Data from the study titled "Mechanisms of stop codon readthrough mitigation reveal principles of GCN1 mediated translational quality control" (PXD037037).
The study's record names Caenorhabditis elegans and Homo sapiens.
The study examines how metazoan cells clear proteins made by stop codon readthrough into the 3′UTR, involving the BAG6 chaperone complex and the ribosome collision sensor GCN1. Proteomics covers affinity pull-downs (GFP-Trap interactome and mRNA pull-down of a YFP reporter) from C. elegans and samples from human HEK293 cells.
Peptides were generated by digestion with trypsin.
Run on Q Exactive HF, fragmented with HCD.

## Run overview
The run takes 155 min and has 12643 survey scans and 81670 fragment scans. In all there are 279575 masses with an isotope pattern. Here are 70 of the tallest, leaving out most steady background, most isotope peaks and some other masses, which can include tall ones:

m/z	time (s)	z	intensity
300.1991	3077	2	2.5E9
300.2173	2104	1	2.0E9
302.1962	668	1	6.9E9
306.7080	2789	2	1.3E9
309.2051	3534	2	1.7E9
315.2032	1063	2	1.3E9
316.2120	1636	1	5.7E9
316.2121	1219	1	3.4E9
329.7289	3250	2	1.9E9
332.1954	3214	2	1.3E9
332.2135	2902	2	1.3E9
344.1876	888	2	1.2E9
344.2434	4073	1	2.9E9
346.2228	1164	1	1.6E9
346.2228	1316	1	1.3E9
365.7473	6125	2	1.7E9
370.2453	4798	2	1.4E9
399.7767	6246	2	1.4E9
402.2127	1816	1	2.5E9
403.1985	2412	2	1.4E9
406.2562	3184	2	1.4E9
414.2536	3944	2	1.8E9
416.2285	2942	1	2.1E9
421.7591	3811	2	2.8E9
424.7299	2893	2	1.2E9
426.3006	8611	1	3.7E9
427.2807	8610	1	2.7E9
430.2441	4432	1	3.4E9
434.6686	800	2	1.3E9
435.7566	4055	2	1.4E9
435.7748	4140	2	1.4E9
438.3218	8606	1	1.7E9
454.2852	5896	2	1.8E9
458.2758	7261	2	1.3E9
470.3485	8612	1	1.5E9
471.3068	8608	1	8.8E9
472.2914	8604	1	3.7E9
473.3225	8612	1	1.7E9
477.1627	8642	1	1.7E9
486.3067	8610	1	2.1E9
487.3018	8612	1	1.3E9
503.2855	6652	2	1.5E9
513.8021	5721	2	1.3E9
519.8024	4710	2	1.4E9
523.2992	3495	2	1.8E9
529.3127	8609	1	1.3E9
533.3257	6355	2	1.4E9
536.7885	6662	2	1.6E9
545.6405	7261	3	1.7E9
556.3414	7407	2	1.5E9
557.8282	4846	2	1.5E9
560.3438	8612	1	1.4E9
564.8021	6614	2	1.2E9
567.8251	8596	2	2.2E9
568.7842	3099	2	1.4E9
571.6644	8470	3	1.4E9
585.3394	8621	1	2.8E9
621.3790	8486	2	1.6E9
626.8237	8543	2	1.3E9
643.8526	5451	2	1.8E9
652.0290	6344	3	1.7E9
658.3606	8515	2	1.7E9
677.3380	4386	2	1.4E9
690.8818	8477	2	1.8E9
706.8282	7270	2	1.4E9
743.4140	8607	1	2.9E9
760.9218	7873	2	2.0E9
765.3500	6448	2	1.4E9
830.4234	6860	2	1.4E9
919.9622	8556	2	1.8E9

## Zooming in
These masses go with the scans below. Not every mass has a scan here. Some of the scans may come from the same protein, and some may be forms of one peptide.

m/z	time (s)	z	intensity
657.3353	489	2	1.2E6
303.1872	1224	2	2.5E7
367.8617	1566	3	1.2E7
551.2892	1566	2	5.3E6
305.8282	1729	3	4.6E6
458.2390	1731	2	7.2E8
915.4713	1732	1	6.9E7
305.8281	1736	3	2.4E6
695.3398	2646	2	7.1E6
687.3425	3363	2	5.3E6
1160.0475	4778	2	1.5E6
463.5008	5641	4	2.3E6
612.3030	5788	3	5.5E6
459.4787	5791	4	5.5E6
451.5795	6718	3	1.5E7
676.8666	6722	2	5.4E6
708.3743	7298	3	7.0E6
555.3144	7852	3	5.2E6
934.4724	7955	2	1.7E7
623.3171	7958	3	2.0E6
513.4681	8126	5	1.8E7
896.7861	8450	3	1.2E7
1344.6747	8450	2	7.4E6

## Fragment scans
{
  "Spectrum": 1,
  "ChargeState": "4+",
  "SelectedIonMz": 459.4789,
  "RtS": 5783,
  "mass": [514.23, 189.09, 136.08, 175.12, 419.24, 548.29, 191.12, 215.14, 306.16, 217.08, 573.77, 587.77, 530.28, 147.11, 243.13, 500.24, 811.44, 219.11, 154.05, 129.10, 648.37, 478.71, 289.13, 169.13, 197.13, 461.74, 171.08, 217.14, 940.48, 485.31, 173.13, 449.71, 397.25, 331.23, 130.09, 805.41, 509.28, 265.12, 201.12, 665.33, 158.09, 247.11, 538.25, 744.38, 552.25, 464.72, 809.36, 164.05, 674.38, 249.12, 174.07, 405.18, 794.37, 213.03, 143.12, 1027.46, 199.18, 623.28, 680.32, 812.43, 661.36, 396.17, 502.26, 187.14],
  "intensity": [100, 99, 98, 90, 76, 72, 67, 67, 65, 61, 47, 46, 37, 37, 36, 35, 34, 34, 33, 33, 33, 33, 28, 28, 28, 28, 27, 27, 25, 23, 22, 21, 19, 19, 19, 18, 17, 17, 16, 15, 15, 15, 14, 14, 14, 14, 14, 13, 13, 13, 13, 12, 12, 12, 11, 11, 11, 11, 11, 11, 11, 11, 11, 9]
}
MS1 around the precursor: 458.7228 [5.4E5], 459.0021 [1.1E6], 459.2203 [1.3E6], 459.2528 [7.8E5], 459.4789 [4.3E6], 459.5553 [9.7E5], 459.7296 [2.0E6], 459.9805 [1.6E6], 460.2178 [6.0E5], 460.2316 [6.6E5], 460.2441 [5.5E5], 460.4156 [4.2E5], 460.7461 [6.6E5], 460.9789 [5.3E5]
Plausible peptides:
* AFEEHRQEFIELMR 99%
Source protein: Calx-beta domain-containing protein (ncx-2, H2KYP2)
Matched peaks: y1 (175.12); y2 (306.16); y3 (419.24); y4 (548.29); y11^2 (744.38); b2 (219.11); b7^2 (449.71); b8 (1027.46); b8^2 (514.23); b9^2 (587.77); y1-17 (158.09); y2-17 (289.13); y4-18 (530.28); a2 (191.12); QEF internal (405.18); EEHR internal (552.25)

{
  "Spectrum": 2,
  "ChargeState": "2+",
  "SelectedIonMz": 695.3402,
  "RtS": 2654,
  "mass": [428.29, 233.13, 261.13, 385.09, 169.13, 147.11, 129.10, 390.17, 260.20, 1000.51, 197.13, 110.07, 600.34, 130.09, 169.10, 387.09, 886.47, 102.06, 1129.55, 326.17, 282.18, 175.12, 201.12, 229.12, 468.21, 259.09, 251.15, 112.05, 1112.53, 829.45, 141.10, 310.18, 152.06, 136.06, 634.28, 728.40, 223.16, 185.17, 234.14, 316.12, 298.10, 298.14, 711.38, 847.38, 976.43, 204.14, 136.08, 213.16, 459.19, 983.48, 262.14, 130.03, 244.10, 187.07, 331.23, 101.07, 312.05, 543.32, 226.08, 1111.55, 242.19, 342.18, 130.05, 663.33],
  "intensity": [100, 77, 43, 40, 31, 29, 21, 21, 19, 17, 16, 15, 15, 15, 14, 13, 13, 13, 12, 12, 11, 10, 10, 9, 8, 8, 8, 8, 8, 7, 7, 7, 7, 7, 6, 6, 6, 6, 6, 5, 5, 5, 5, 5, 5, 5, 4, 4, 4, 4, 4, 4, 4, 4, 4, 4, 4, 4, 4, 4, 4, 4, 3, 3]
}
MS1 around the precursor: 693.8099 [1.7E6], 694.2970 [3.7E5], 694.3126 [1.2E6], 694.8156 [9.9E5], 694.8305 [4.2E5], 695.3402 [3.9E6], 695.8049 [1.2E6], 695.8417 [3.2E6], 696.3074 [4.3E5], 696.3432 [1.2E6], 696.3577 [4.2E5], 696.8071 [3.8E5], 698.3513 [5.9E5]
Plausible peptides:
* M[Oxidation]LENGTQGDPALK 99%
Source protein: Calx-beta domain-containing protein (ncx-2, H2KYP2)
Matched peaks: y1 (147.11); y2 (260.20); y3 (331.23); y4 (428.29); y5 (543.32); y6 (600.34); y8 (829.45); y9 (886.47); y10 (1000.51); y11 (1129.55); b2 (261.13); b3 (390.17); y1-18 (129.10); y1-17 (130.09); y2-18 (242.19); y7-17 (711.38); y10-17 (983.48); y11-17 (1112.53); b2-64 (197.13); b3-64 (326.17); a2 (233.13); PA-28 internal (141.10); PA internal (169.10); PAL internal (282.18); immonium Q (101.07); immonium E (102.06)

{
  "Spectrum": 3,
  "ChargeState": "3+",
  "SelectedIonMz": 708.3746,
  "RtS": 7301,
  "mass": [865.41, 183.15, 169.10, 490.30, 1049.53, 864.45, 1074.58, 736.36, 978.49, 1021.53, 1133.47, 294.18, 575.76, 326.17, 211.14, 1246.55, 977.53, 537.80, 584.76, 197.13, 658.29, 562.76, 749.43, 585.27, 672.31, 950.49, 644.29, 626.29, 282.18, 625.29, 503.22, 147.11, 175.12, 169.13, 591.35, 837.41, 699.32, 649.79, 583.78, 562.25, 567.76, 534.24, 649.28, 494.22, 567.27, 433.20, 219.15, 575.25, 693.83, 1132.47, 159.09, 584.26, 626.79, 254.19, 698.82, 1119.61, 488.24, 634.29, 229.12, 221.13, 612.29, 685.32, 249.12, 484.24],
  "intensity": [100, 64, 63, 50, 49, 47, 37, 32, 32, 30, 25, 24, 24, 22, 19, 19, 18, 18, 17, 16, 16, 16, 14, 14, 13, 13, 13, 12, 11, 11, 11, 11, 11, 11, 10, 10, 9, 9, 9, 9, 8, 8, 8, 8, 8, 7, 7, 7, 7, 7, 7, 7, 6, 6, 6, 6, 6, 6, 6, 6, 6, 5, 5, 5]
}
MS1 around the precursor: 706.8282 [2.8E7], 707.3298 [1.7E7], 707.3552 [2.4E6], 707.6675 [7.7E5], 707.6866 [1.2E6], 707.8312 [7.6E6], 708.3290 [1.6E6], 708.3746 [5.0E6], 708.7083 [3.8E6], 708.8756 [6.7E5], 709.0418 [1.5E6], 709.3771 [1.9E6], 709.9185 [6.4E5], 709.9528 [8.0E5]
Plausible peptides:
* VRTYTDEIAPIDSATPVFK 99%
Source protein: NADH dehydrogenase [ubiquinone] iron-sulfur protein 3, mitochondrial (nuo-2, Q86NC2)
Matched peaks: y1 (147.11); y2 (294.18); y3^2 (197.13); y4 (490.30); y5 (591.35); y7 (749.43); y8 (864.45); y9 (977.53); y10 (1074.58); y10^2 (537.80); b6 (736.36); b7 (865.41); b7^2 (433.20); b8 (978.49); b9 (1049.53); a7 (837.41); a8 (950.49); a9 (1021.53); AP internal (169.10); PI-28 internal (183.15); PI internal (211.14); ID internal (229.12); IAP internal (282.18); PID internal (326.17); PIDSA internal (484.24)

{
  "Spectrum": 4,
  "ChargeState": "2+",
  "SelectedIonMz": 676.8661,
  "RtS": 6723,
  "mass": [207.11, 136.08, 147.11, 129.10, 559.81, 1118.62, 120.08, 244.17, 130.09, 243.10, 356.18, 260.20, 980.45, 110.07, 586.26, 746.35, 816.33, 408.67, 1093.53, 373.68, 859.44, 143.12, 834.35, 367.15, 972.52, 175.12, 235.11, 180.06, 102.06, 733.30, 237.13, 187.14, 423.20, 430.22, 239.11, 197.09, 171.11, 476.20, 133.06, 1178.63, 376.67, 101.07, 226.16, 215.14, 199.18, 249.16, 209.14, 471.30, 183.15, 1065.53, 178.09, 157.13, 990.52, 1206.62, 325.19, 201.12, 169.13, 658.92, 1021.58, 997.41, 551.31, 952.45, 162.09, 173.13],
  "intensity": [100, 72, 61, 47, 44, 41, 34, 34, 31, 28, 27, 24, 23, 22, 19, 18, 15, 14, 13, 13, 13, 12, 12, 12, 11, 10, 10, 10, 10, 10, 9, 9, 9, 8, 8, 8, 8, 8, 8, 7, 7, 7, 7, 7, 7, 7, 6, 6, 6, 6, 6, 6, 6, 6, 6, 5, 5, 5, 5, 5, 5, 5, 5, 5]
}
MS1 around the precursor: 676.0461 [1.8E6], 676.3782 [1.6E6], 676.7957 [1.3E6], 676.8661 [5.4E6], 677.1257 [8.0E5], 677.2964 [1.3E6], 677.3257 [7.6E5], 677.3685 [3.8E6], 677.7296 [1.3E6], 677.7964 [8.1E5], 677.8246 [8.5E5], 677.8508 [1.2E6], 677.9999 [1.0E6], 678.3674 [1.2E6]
Plausible peptides:
* SFPTDRFEILK 99%
Source protein: Translocon-associated protein subunit beta (CELE_K08F4.3, Q21352)
Matched peaks: y1 (147.11); y2 (260.20); y8 (1021.58); y9 (1118.62); y9^2 (559.81); b2 (235.11); b8 (980.45); b9 (1093.53); b10 (1206.62); y1-18 (129.10); y1-17 (130.09); a2 (207.11); a8 (952.45); a9 (1065.53); a10 (1178.63); PTDRFE internal (746.35); immonium E (102.06); immonium F (120.08)

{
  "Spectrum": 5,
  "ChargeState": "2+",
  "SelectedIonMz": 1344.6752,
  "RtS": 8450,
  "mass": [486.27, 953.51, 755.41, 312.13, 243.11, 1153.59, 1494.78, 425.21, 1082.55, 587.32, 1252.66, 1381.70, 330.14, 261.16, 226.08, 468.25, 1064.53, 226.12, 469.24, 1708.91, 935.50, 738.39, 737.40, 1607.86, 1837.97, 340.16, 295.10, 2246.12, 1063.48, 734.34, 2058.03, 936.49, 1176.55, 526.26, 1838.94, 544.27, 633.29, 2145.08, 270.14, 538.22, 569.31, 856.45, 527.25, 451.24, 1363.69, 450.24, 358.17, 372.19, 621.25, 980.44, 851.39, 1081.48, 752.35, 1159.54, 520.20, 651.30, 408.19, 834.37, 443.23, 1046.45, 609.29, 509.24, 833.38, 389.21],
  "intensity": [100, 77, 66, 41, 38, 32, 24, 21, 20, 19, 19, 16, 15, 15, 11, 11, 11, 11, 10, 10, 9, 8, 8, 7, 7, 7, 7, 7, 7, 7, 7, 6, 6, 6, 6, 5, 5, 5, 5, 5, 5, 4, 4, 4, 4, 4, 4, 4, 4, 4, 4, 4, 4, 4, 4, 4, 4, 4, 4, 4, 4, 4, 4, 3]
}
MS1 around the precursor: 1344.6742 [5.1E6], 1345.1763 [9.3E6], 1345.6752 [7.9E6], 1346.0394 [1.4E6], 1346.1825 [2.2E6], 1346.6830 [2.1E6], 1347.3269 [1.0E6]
Plausible peptides:
* NQSITSGYETILEVAEPTPATPQNK 99%
Source protein: NADH dehydrogenase [ubiquinone] iron-sulfur protein 3, mitochondrial (nuo-2, Q86NC2)
Matched peaks: y2 (261.16); y3 (389.21); y4 (486.27); y5 (587.32); y7 (755.41); y8 (856.45); y9 (953.51); y10 (1082.55); y11 (1153.59); y12 (1252.66); y13 (1381.70); y14 (1494.78); y15 (1607.86); y16 (1708.91); y17 (1837.97); y19 (2058.03); y20 (2145.08); y21 (2246.12); b2 (243.11); b3 (330.14); b4 (443.23); b5 (544.27); b8 (851.39); b9 (980.44); b10 (1081.48); y3-17 (372.19); y4-18 (468.25); y4-17 (469.24); y5-18 (569.31); y7-18 (737.40); y9-18 (935.50); y9-17 (936.49); y10-18 (1064.53); y13-18 (1363.69); b2-17 (226.08); b3-18 (312.13); b4-18 (425.21); b5-18 (526.26); b5-17 (527.25); b8-18 (833.38); b8-17 (834.37); b10-18 (1063.48); b11-18 (1176.55); PQ internal (226.12); TPA internal (270.14); PQN internal (340.16)

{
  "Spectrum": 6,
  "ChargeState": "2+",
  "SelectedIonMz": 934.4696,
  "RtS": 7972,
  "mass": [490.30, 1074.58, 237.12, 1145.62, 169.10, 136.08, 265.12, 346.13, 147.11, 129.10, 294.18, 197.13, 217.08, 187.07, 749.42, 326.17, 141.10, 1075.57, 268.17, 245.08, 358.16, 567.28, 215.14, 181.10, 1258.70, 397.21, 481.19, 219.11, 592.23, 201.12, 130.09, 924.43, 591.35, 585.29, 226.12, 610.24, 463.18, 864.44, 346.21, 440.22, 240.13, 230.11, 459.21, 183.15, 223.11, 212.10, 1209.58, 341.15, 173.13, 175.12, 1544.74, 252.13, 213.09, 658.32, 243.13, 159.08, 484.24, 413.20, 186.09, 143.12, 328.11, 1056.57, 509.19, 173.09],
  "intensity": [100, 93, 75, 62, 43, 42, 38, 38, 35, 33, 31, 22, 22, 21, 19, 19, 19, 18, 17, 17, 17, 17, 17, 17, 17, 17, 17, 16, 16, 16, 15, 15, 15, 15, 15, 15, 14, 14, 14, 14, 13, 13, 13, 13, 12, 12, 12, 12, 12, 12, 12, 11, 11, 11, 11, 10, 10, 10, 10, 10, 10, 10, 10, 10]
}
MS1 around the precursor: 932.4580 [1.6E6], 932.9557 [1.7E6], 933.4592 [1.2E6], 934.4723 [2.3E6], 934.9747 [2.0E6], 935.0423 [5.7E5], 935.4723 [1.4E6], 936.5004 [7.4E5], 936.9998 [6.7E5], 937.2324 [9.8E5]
Against scan 3, this peptide measures about 255.18 Da lighter. Shared peaks include scan 3's y1, y2, y4, y5, y7, y8 and y10. Shifted by that mass: that scan's b6 to 481.19 (b4 here), b7 to 610.24 (b5 here).
Plausible peptides:
* TYTDEIAPIDSATPVFK 99%
Source protein: NADH dehydrogenase [ubiquinone] iron-sulfur protein 3, mitochondrial (nuo-2, Q86NC2)
Matched peaks: y1 (147.11); y2 (294.18); y4 (490.30); y5 (591.35); y7 (749.42); y8 (864.44); y10 (1074.58); y11 (1145.62); y12 (1258.70); b2 (265.12); b4 (481.19); b5 (610.24); y1-18 (129.10); y1-17 (130.09); y10-18 (1056.57); b4-18 (463.18); b5-18 (592.23); a2 (237.12); AP-28 internal (141.10); SA internal (159.08); AP internal (169.10); AT internal (173.09); PV internal (197.13); EI-28 internal (215.14); TD internal (217.08); EI internal (243.13); DE internal (245.08); PID internal (326.17); TDE-18 internal (328.11); TDE internal (346.13); DEI internal (358.16); APID internal (397.21); PIDS internal (413.20); TDEI internal (459.21); PIDSA internal (484.24); YTDE internal (509.19); PIDSAT internal (585.29); immonium Y (136.08)

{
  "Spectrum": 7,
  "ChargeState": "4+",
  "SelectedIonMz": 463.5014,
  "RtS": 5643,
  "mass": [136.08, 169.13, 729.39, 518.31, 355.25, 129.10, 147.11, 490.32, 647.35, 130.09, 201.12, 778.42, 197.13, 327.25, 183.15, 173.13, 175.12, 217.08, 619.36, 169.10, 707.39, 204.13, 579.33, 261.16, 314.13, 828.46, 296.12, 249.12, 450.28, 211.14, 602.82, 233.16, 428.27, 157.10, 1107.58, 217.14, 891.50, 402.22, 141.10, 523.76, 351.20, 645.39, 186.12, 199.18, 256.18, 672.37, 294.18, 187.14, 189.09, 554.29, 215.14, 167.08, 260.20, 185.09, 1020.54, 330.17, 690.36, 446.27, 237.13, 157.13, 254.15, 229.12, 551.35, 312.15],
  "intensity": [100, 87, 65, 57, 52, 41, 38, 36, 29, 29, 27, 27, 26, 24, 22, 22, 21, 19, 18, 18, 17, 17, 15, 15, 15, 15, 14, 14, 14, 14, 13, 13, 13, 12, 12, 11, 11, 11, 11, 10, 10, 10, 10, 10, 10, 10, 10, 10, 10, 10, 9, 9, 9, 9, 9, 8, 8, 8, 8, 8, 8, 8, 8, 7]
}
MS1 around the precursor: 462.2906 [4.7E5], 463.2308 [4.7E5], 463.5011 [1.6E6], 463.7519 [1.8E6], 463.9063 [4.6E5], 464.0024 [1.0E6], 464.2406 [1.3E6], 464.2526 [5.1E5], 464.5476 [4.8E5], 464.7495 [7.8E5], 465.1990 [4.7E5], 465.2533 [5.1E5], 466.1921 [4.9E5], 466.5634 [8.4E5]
Plausible peptides:
* RVVYEPSELAQEFRK 98%
Source protein: NADH dehydrogenase [ubiquinone] iron-sulfur protein 3, mitochondrial (nuo-2, Q86NC2)
Matched peaks: y1 (147.11); y3 (450.28); y4 (579.33); y5 (707.39); y6 (778.42); y7 (891.50); y8 (1020.54); y9 (1107.58); y9^2 (554.29); y10^2 (602.82); y10^3 (402.22); b2 (256.18); b3 (355.25); b4 (518.31); b5 (647.35); y1-18 (129.10); y1-17 (130.09); y5-17 (690.36); a3 (327.25); a4 (490.32); a5 (619.36); EPS-18 internal (296.12); SEL-18 internal (312.15); EPS internal (314.13); SEL internal (330.17); immonium Y (136.08)

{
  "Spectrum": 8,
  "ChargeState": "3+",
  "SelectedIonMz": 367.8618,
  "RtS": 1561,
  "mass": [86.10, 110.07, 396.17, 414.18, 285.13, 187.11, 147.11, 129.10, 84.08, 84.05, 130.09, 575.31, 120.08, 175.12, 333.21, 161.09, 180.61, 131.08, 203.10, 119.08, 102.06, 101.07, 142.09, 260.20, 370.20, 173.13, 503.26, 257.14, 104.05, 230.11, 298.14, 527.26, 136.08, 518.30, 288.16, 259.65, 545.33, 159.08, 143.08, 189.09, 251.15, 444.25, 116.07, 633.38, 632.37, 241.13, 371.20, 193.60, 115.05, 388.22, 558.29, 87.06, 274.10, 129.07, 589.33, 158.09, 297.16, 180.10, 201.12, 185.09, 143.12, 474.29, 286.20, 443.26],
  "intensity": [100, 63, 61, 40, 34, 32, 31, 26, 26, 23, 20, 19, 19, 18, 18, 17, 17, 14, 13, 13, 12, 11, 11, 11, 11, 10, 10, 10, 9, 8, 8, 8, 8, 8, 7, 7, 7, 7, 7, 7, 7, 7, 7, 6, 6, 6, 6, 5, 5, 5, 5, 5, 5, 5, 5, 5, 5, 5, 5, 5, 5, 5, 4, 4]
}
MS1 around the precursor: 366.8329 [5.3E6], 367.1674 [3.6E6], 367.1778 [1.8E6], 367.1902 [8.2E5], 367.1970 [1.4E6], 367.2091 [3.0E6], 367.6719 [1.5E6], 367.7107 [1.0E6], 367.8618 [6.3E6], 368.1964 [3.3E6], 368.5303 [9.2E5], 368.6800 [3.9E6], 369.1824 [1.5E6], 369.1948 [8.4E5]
Plausible peptides:
* HFELGGQK[Carboxymethyl]K 75%
* another sequence or form 25%
Source protein: Large ribosomal subunit protein eL42 (rpl-36A, P48166), if the peptide is right
Matched peaks: y1 (147.11); y2 (333.21); y4 (518.30); y4^2 (259.65); y5 (575.31); y5^2 (288.16); b2 (285.13); b3 (414.18); b4 (527.26); y1-18 (129.10); y1-17 (130.09); y3-18 (443.26); y3-17 (444.25); y5-17 (558.29); b3-18 (396.17); a2 (257.14); GG-28 internal (87.06); GG internal (115.05); immonium E-18 (84.05); immonium K-17 (84.08); immonium L/I (86.10); immonium Q (101.07); immonium E (102.06); immonium H (110.07); immonium F (120.08)

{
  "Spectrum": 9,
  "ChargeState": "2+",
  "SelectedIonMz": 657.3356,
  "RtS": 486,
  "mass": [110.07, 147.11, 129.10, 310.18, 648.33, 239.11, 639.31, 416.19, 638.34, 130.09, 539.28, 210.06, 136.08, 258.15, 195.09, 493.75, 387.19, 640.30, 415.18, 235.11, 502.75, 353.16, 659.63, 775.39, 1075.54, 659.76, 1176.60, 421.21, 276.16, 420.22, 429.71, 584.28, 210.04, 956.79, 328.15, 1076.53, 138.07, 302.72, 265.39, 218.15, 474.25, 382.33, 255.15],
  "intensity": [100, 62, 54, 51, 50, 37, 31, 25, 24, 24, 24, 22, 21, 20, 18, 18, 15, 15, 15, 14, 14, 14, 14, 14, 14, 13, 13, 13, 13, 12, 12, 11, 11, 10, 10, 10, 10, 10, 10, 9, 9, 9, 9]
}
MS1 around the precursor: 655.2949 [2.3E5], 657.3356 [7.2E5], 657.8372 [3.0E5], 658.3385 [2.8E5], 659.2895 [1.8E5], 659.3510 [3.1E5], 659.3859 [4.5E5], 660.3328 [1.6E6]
Plausible peptides:
* HTNHK[Carboxymethyl]VTQYK 75%
* another sequence or form 25%
Source protein: Large ribosomal subunit protein eL42 (rpl-36A, P48166), if the peptide is right
Matched peaks: y1 (147.11); y2 (310.18); y4 (539.28); y5 (638.34); y8 (1075.54); y9 (1176.60); b2 (239.11); b3 (353.16); b6 (775.39); b8^2 (502.75); b9^2 (584.28); y1-18 (129.10); y1-17 (130.09); y3-18 (420.22); y3-17 (421.21); b7-18^2 (429.71); b8-18^2 (493.75); precursor-18^2 (648.33); immonium H (110.07); immonium Y (136.08)

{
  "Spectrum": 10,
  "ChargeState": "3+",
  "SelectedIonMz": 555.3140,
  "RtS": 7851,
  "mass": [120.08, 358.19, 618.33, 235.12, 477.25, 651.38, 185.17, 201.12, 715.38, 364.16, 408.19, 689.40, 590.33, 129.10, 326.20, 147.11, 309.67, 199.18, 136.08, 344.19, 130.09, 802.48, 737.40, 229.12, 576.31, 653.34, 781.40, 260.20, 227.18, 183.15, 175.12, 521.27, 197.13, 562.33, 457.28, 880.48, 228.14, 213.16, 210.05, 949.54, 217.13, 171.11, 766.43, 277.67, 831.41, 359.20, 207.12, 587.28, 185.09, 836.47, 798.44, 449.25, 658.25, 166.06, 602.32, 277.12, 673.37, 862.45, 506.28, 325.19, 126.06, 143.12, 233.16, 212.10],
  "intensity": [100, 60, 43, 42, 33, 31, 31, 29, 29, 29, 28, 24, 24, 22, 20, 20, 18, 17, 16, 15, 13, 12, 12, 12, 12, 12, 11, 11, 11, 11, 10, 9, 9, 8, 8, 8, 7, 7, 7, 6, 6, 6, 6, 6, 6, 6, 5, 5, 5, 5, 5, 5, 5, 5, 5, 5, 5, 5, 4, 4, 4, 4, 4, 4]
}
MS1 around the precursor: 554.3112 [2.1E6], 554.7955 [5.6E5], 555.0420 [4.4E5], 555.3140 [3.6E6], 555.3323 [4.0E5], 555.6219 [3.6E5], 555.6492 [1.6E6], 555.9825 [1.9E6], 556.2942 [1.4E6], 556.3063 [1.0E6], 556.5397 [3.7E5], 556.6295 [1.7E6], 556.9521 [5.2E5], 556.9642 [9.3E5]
Plausible peptides:
* VIPHELIFPPIGGM[Oxidation]K 99%
Source protein: Major sperm protein (CELE_F42A9.7, Q95ZT8)
Matched peaks: y1 (147.11); y4 (408.19); y5 (521.27); y6 (618.33); y6^2 (309.67); y7 (715.38); y7^2 (358.19); y8 (862.45); b2 (213.16); b5 (576.31); b6 (689.40); b7 (802.48); b8 (949.54); y1-18 (129.10); y1-17 (130.09); y2-17 (277.12); y4-64 (344.19); y5-64 (457.28); y6-64^2 (277.67); y7-64 (651.38); y7-64^2 (326.20); a2 (185.17); IG-28 internal (143.12); IG internal (171.11); LI-28 internal (199.18); PH-28 internal (207.12); LI internal (227.18); IGG internal (228.14); PH internal (235.12); PIGG internal (325.19); PHE internal (364.16); IPHE internal (477.25); PHELI internal (590.33); PHELIF internal (737.40); immonium F (120.08)

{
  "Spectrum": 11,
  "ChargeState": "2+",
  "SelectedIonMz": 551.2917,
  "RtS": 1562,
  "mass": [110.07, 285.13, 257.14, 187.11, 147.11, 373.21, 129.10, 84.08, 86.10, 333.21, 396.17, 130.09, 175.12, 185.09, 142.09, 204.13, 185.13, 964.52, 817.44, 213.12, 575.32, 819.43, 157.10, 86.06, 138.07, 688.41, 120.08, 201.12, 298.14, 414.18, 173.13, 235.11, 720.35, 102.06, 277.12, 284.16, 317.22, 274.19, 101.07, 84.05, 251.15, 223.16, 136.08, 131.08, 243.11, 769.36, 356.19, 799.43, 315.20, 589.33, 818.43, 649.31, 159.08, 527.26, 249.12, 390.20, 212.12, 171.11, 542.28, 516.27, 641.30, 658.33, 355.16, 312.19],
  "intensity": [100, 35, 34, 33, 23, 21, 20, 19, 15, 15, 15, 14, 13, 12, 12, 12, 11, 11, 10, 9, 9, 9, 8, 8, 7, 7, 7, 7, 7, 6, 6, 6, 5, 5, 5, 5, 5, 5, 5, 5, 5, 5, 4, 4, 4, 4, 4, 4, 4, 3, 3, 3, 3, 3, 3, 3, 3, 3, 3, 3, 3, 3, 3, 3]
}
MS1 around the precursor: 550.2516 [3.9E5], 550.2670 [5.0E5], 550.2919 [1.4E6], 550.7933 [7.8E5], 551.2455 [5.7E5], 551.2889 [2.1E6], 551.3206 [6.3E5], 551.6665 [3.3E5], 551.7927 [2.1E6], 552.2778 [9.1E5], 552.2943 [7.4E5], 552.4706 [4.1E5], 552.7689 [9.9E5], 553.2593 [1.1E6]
Plausible peptides:
* HFELGGQK[Carboxymethyl]K 75%
* another sequence or form 25%
Source protein: Large ribosomal subunit protein eL42 (rpl-36A, P48166), if the peptide is right
Matched peaks: y1 (147.11); y2 (333.21); y5 (575.32); y6 (688.41); y7 (817.44); y8 (964.52); b2 (285.13); b3 (414.18); b4 (527.26); b6 (641.30); b7 (769.36); y1-18 (129.10); y1-17 (130.09); y2-18 (315.20); y7-18 (799.43); b3-18 (396.17); a2 (257.14); precursor-18^2 (542.28); LG internal (171.11); GGQ internal (243.11); FE-28 internal (249.12); FE internal (277.12); LGGQ internal (356.19); FEL internal (390.20); immonium E-18 (84.05); immonium K-17 (84.08); immonium L/I (86.10); immonium Q (101.07); immonium E (102.06); immonium H (110.07); immonium F (120.08)

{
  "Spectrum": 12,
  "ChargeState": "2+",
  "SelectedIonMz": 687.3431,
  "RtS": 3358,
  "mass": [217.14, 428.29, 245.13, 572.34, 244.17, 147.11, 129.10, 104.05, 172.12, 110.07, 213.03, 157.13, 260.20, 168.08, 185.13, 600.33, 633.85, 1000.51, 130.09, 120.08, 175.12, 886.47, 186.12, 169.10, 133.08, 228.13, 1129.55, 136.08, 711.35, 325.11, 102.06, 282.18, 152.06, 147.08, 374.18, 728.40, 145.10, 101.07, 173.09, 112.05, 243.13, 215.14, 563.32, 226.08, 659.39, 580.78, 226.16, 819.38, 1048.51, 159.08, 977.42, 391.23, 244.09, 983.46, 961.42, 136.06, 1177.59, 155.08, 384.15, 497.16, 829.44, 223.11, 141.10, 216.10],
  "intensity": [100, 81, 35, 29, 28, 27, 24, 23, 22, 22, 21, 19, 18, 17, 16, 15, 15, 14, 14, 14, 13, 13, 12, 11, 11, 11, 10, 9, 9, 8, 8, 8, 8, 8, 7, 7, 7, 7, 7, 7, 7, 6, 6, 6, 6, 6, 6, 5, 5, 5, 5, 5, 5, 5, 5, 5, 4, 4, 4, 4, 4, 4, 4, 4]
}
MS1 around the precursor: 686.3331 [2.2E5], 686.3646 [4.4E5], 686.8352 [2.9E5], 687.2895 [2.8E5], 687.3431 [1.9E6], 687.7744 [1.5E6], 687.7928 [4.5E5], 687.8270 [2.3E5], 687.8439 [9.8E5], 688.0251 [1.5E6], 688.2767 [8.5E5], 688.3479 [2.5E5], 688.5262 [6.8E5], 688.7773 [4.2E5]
Relative to scan 2, this peptide measures about 15.99 Da lighter. Recurring here: that scan's y1, y2, y4, y6, y8, y9, y10 and y11. Moved by the same mass: that scan's b2 to 245.13, b3 to 374.18.
Plausible peptides:
* MLENGTQGDPALK 99%
Source protein: Calx-beta domain-containing protein (ncx-2, H2KYP2)
Matched peaks: y1 (147.11); y2 (260.20); y4 (428.29); y6 (600.33); y7 (728.40); y8 (829.44); y9 (886.47); y10 (1000.51); y11 (1129.55); b2 (245.13); b3 (374.18); y1-18 (129.10); y1-17 (130.09); a2 (217.14); PA-28 internal (141.10); AL-28 internal (157.13); GT internal (159.08); PA internal (169.10); AL internal (185.13); LE-28 internal (215.14); EN-28 internal (216.10); EN-18 internal (226.08); LE internal (243.13); EN internal (244.09); PAL internal (282.18); immonium Q (101.07); immonium E (102.06); immonium M (104.05)

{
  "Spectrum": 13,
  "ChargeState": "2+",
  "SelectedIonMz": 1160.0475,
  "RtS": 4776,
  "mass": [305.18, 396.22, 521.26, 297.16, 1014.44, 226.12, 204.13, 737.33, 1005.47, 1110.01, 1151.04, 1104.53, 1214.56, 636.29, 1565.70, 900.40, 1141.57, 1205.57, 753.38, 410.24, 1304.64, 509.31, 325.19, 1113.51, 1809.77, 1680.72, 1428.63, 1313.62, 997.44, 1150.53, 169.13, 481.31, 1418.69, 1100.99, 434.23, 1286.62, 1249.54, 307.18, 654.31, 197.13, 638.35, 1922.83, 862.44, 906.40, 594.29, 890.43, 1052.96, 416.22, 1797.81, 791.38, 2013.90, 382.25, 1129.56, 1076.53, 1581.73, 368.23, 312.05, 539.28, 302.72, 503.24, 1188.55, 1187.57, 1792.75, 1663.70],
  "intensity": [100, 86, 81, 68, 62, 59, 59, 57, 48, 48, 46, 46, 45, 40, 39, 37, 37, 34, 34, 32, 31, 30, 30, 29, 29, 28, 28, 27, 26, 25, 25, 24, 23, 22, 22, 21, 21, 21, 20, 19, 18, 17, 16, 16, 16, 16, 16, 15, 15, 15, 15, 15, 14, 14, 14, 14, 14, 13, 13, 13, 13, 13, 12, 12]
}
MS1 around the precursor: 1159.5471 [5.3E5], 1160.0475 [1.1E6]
Plausible peptides:
* VPQAIEDHDVTVNYTDSETGK as its M+1 isotope 99%
Source protein: Translocon-associated protein subunit beta (CELE_K08F4.3, Q21352)
Matched peaks: y2 (204.13); y3 (305.18); y4 (434.23); y5 (521.26); y6 (636.29); y7 (737.33); y8 (900.40); y9 (1014.44); y10 (1113.51); y11 (1214.56); y12 (1313.62); y13 (1428.63); y14 (1565.70); y15 (1680.72); y16 (1809.77); y17 (1922.83); y18^2 (997.44); y20^2 (1110.01); b2 (197.13); b3 (325.19); b4 (396.22); b5 (509.31); b6 (638.35); b7 (753.38); b8 (890.43); b9 (1005.47); b10 (1104.53); b11 (1205.57); b12 (1304.64); b13 (1418.69); b14 (1581.73); b14^2 (791.38); b16 (1797.81); b18 (2013.90); y4-18 (416.22); y5-18 (503.24); y15-17 (1663.70); y16-17 (1792.75); y19-17^2 (1052.96); y20-18^2 (1100.99); b3-18 (307.18); b11-18 (1187.57); b11-17 (1188.55); b11-18^2 (594.29); b12-18 (1286.62); a2 (169.13); a4 (368.23); a5 (481.31); a8 (862.44); precursor-18^2 (1150.53); precursor-17^2 (1151.04); PQ internal (226.12); PQA internal (297.16); PQAI internal (410.24); PQAIE internal (539.28); PQAIED internal (654.31)

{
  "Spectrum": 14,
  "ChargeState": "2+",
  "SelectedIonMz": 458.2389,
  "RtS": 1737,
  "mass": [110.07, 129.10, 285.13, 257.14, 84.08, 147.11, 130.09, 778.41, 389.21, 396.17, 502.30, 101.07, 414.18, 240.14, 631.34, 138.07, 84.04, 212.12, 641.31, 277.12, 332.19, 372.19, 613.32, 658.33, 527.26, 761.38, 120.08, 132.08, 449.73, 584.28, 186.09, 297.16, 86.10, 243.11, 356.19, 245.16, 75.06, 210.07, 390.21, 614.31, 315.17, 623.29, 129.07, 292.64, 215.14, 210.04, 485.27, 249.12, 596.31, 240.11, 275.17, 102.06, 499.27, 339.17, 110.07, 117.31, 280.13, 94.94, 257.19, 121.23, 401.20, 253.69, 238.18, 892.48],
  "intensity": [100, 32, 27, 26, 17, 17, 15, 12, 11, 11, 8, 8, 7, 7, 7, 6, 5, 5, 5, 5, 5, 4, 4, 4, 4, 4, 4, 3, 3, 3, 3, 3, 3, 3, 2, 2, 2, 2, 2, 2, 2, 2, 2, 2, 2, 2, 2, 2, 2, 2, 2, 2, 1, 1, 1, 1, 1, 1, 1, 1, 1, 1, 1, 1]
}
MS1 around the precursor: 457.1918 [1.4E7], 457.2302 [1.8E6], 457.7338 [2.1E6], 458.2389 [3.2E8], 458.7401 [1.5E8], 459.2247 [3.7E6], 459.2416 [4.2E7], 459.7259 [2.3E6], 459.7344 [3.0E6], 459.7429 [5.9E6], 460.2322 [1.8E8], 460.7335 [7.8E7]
Plausible peptides:
* HFELGGQK 99%
Source protein: Large ribosomal subunit protein eL42 (rpl-36A, P48166)
Matched peaks: y1 (147.11); y2 (275.17); y3 (332.19); y4 (389.21); y5 (502.30); y6 (631.34); y7 (778.41); b2 (285.13); b3 (414.18); b4 (527.26); b5 (584.28); b5^2 (292.64); b6 (641.31); y1-18 (129.10); y1-17 (130.09); y3-17 (315.17); y4-17 (372.19); y5-17 (485.27); y6-17 (614.31); y7-17 (761.38); b3-18 (396.17); b6-18 (623.29); a2 (257.14); a4 (499.27); precursor-17^2 (449.73); GQ internal (186.09); GGQ internal (243.11); FE-28 internal (249.12); FE internal (277.12); LGGQ internal (356.19); immonium E-18 (84.04); immonium K-17 (84.08); immonium L/I (86.10); immonium Q (101.07); immonium E (102.06); immonium H (110.07); immonium F (120.08)

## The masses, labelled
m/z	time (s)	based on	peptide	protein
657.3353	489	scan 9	HTNHK[Carboxymethyl]VTQYK (uncertain)	rpl-36A, if the peptide is right
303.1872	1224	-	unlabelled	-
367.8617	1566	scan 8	HFELGGQK[Carboxymethyl]K (uncertain)	rpl-36A, if the peptide is right
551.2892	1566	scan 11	HFELGGQK[Carboxymethyl]K (uncertain)	rpl-36A, if the peptide is right
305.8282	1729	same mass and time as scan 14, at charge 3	HFELGGQK	rpl-36A
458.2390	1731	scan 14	HFELGGQK	rpl-36A
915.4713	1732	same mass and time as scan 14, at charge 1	HFELGGQK	rpl-36A
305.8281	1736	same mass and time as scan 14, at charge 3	HFELGGQK	rpl-36A
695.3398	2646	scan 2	M[Oxidation]LENGTQGDPALK	ncx-2
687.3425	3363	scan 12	MLENGTQGDPALK	ncx-2
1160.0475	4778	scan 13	VPQAIEDHDVTVNYTDSETGK as its M+1 isotope	Translocon-associated protein subunit beta (Q21352)
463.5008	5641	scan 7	RVVYEPSELAQEFRK	nuo-2
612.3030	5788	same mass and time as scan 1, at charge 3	AFEEHRQEFIELMR	ncx-2
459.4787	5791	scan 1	AFEEHRQEFIELMR	ncx-2
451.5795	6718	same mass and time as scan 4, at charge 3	SFPTDRFEILK	Translocon-associated protein subunit beta (Q21352)
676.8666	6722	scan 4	SFPTDRFEILK	Translocon-associated protein subunit beta (Q21352)
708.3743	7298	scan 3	VRTYTDEIAPIDSATPVFK	nuo-2
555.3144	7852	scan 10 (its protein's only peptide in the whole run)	VIPHELIFPPIGGM[Oxidation]K	Major sperm protein (Q95ZT8) (rests on one peptide)
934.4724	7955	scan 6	TYTDEIAPIDSATPVFK	nuo-2
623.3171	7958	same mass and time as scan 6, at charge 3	TYTDEIAPIDSATPVFK	nuo-2
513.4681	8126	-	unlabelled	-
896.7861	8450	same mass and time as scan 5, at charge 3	NQSITSGYETILEVAEPTPATPQNK	nuo-2
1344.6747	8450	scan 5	NQSITSGYETILEVAEPTPATPQNK	nuo-2

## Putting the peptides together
- Scans 1, 2 and 12: 2 peptides of Calx-beta domain-containing protein (ncx-2, H2KYP2). These scans cover residues 265-291 of its 975 residues.
- Scans 3, 5, 6 and 7: 4 peptides of NADH dehydrogenase [ubiquinone] iron-sulfur protein 3, mitochondrial (nuo-2, Q86NC2). These scans cover residues 140-158, 215-229 and 244-268 of its 268 residues.
- Scans 4 and 13: 2 peptides of Translocon-associated protein subunit beta (CELE_K08F4.3, Q21352). These scans cover residues 61-71 and 97-117 of its 182 residues.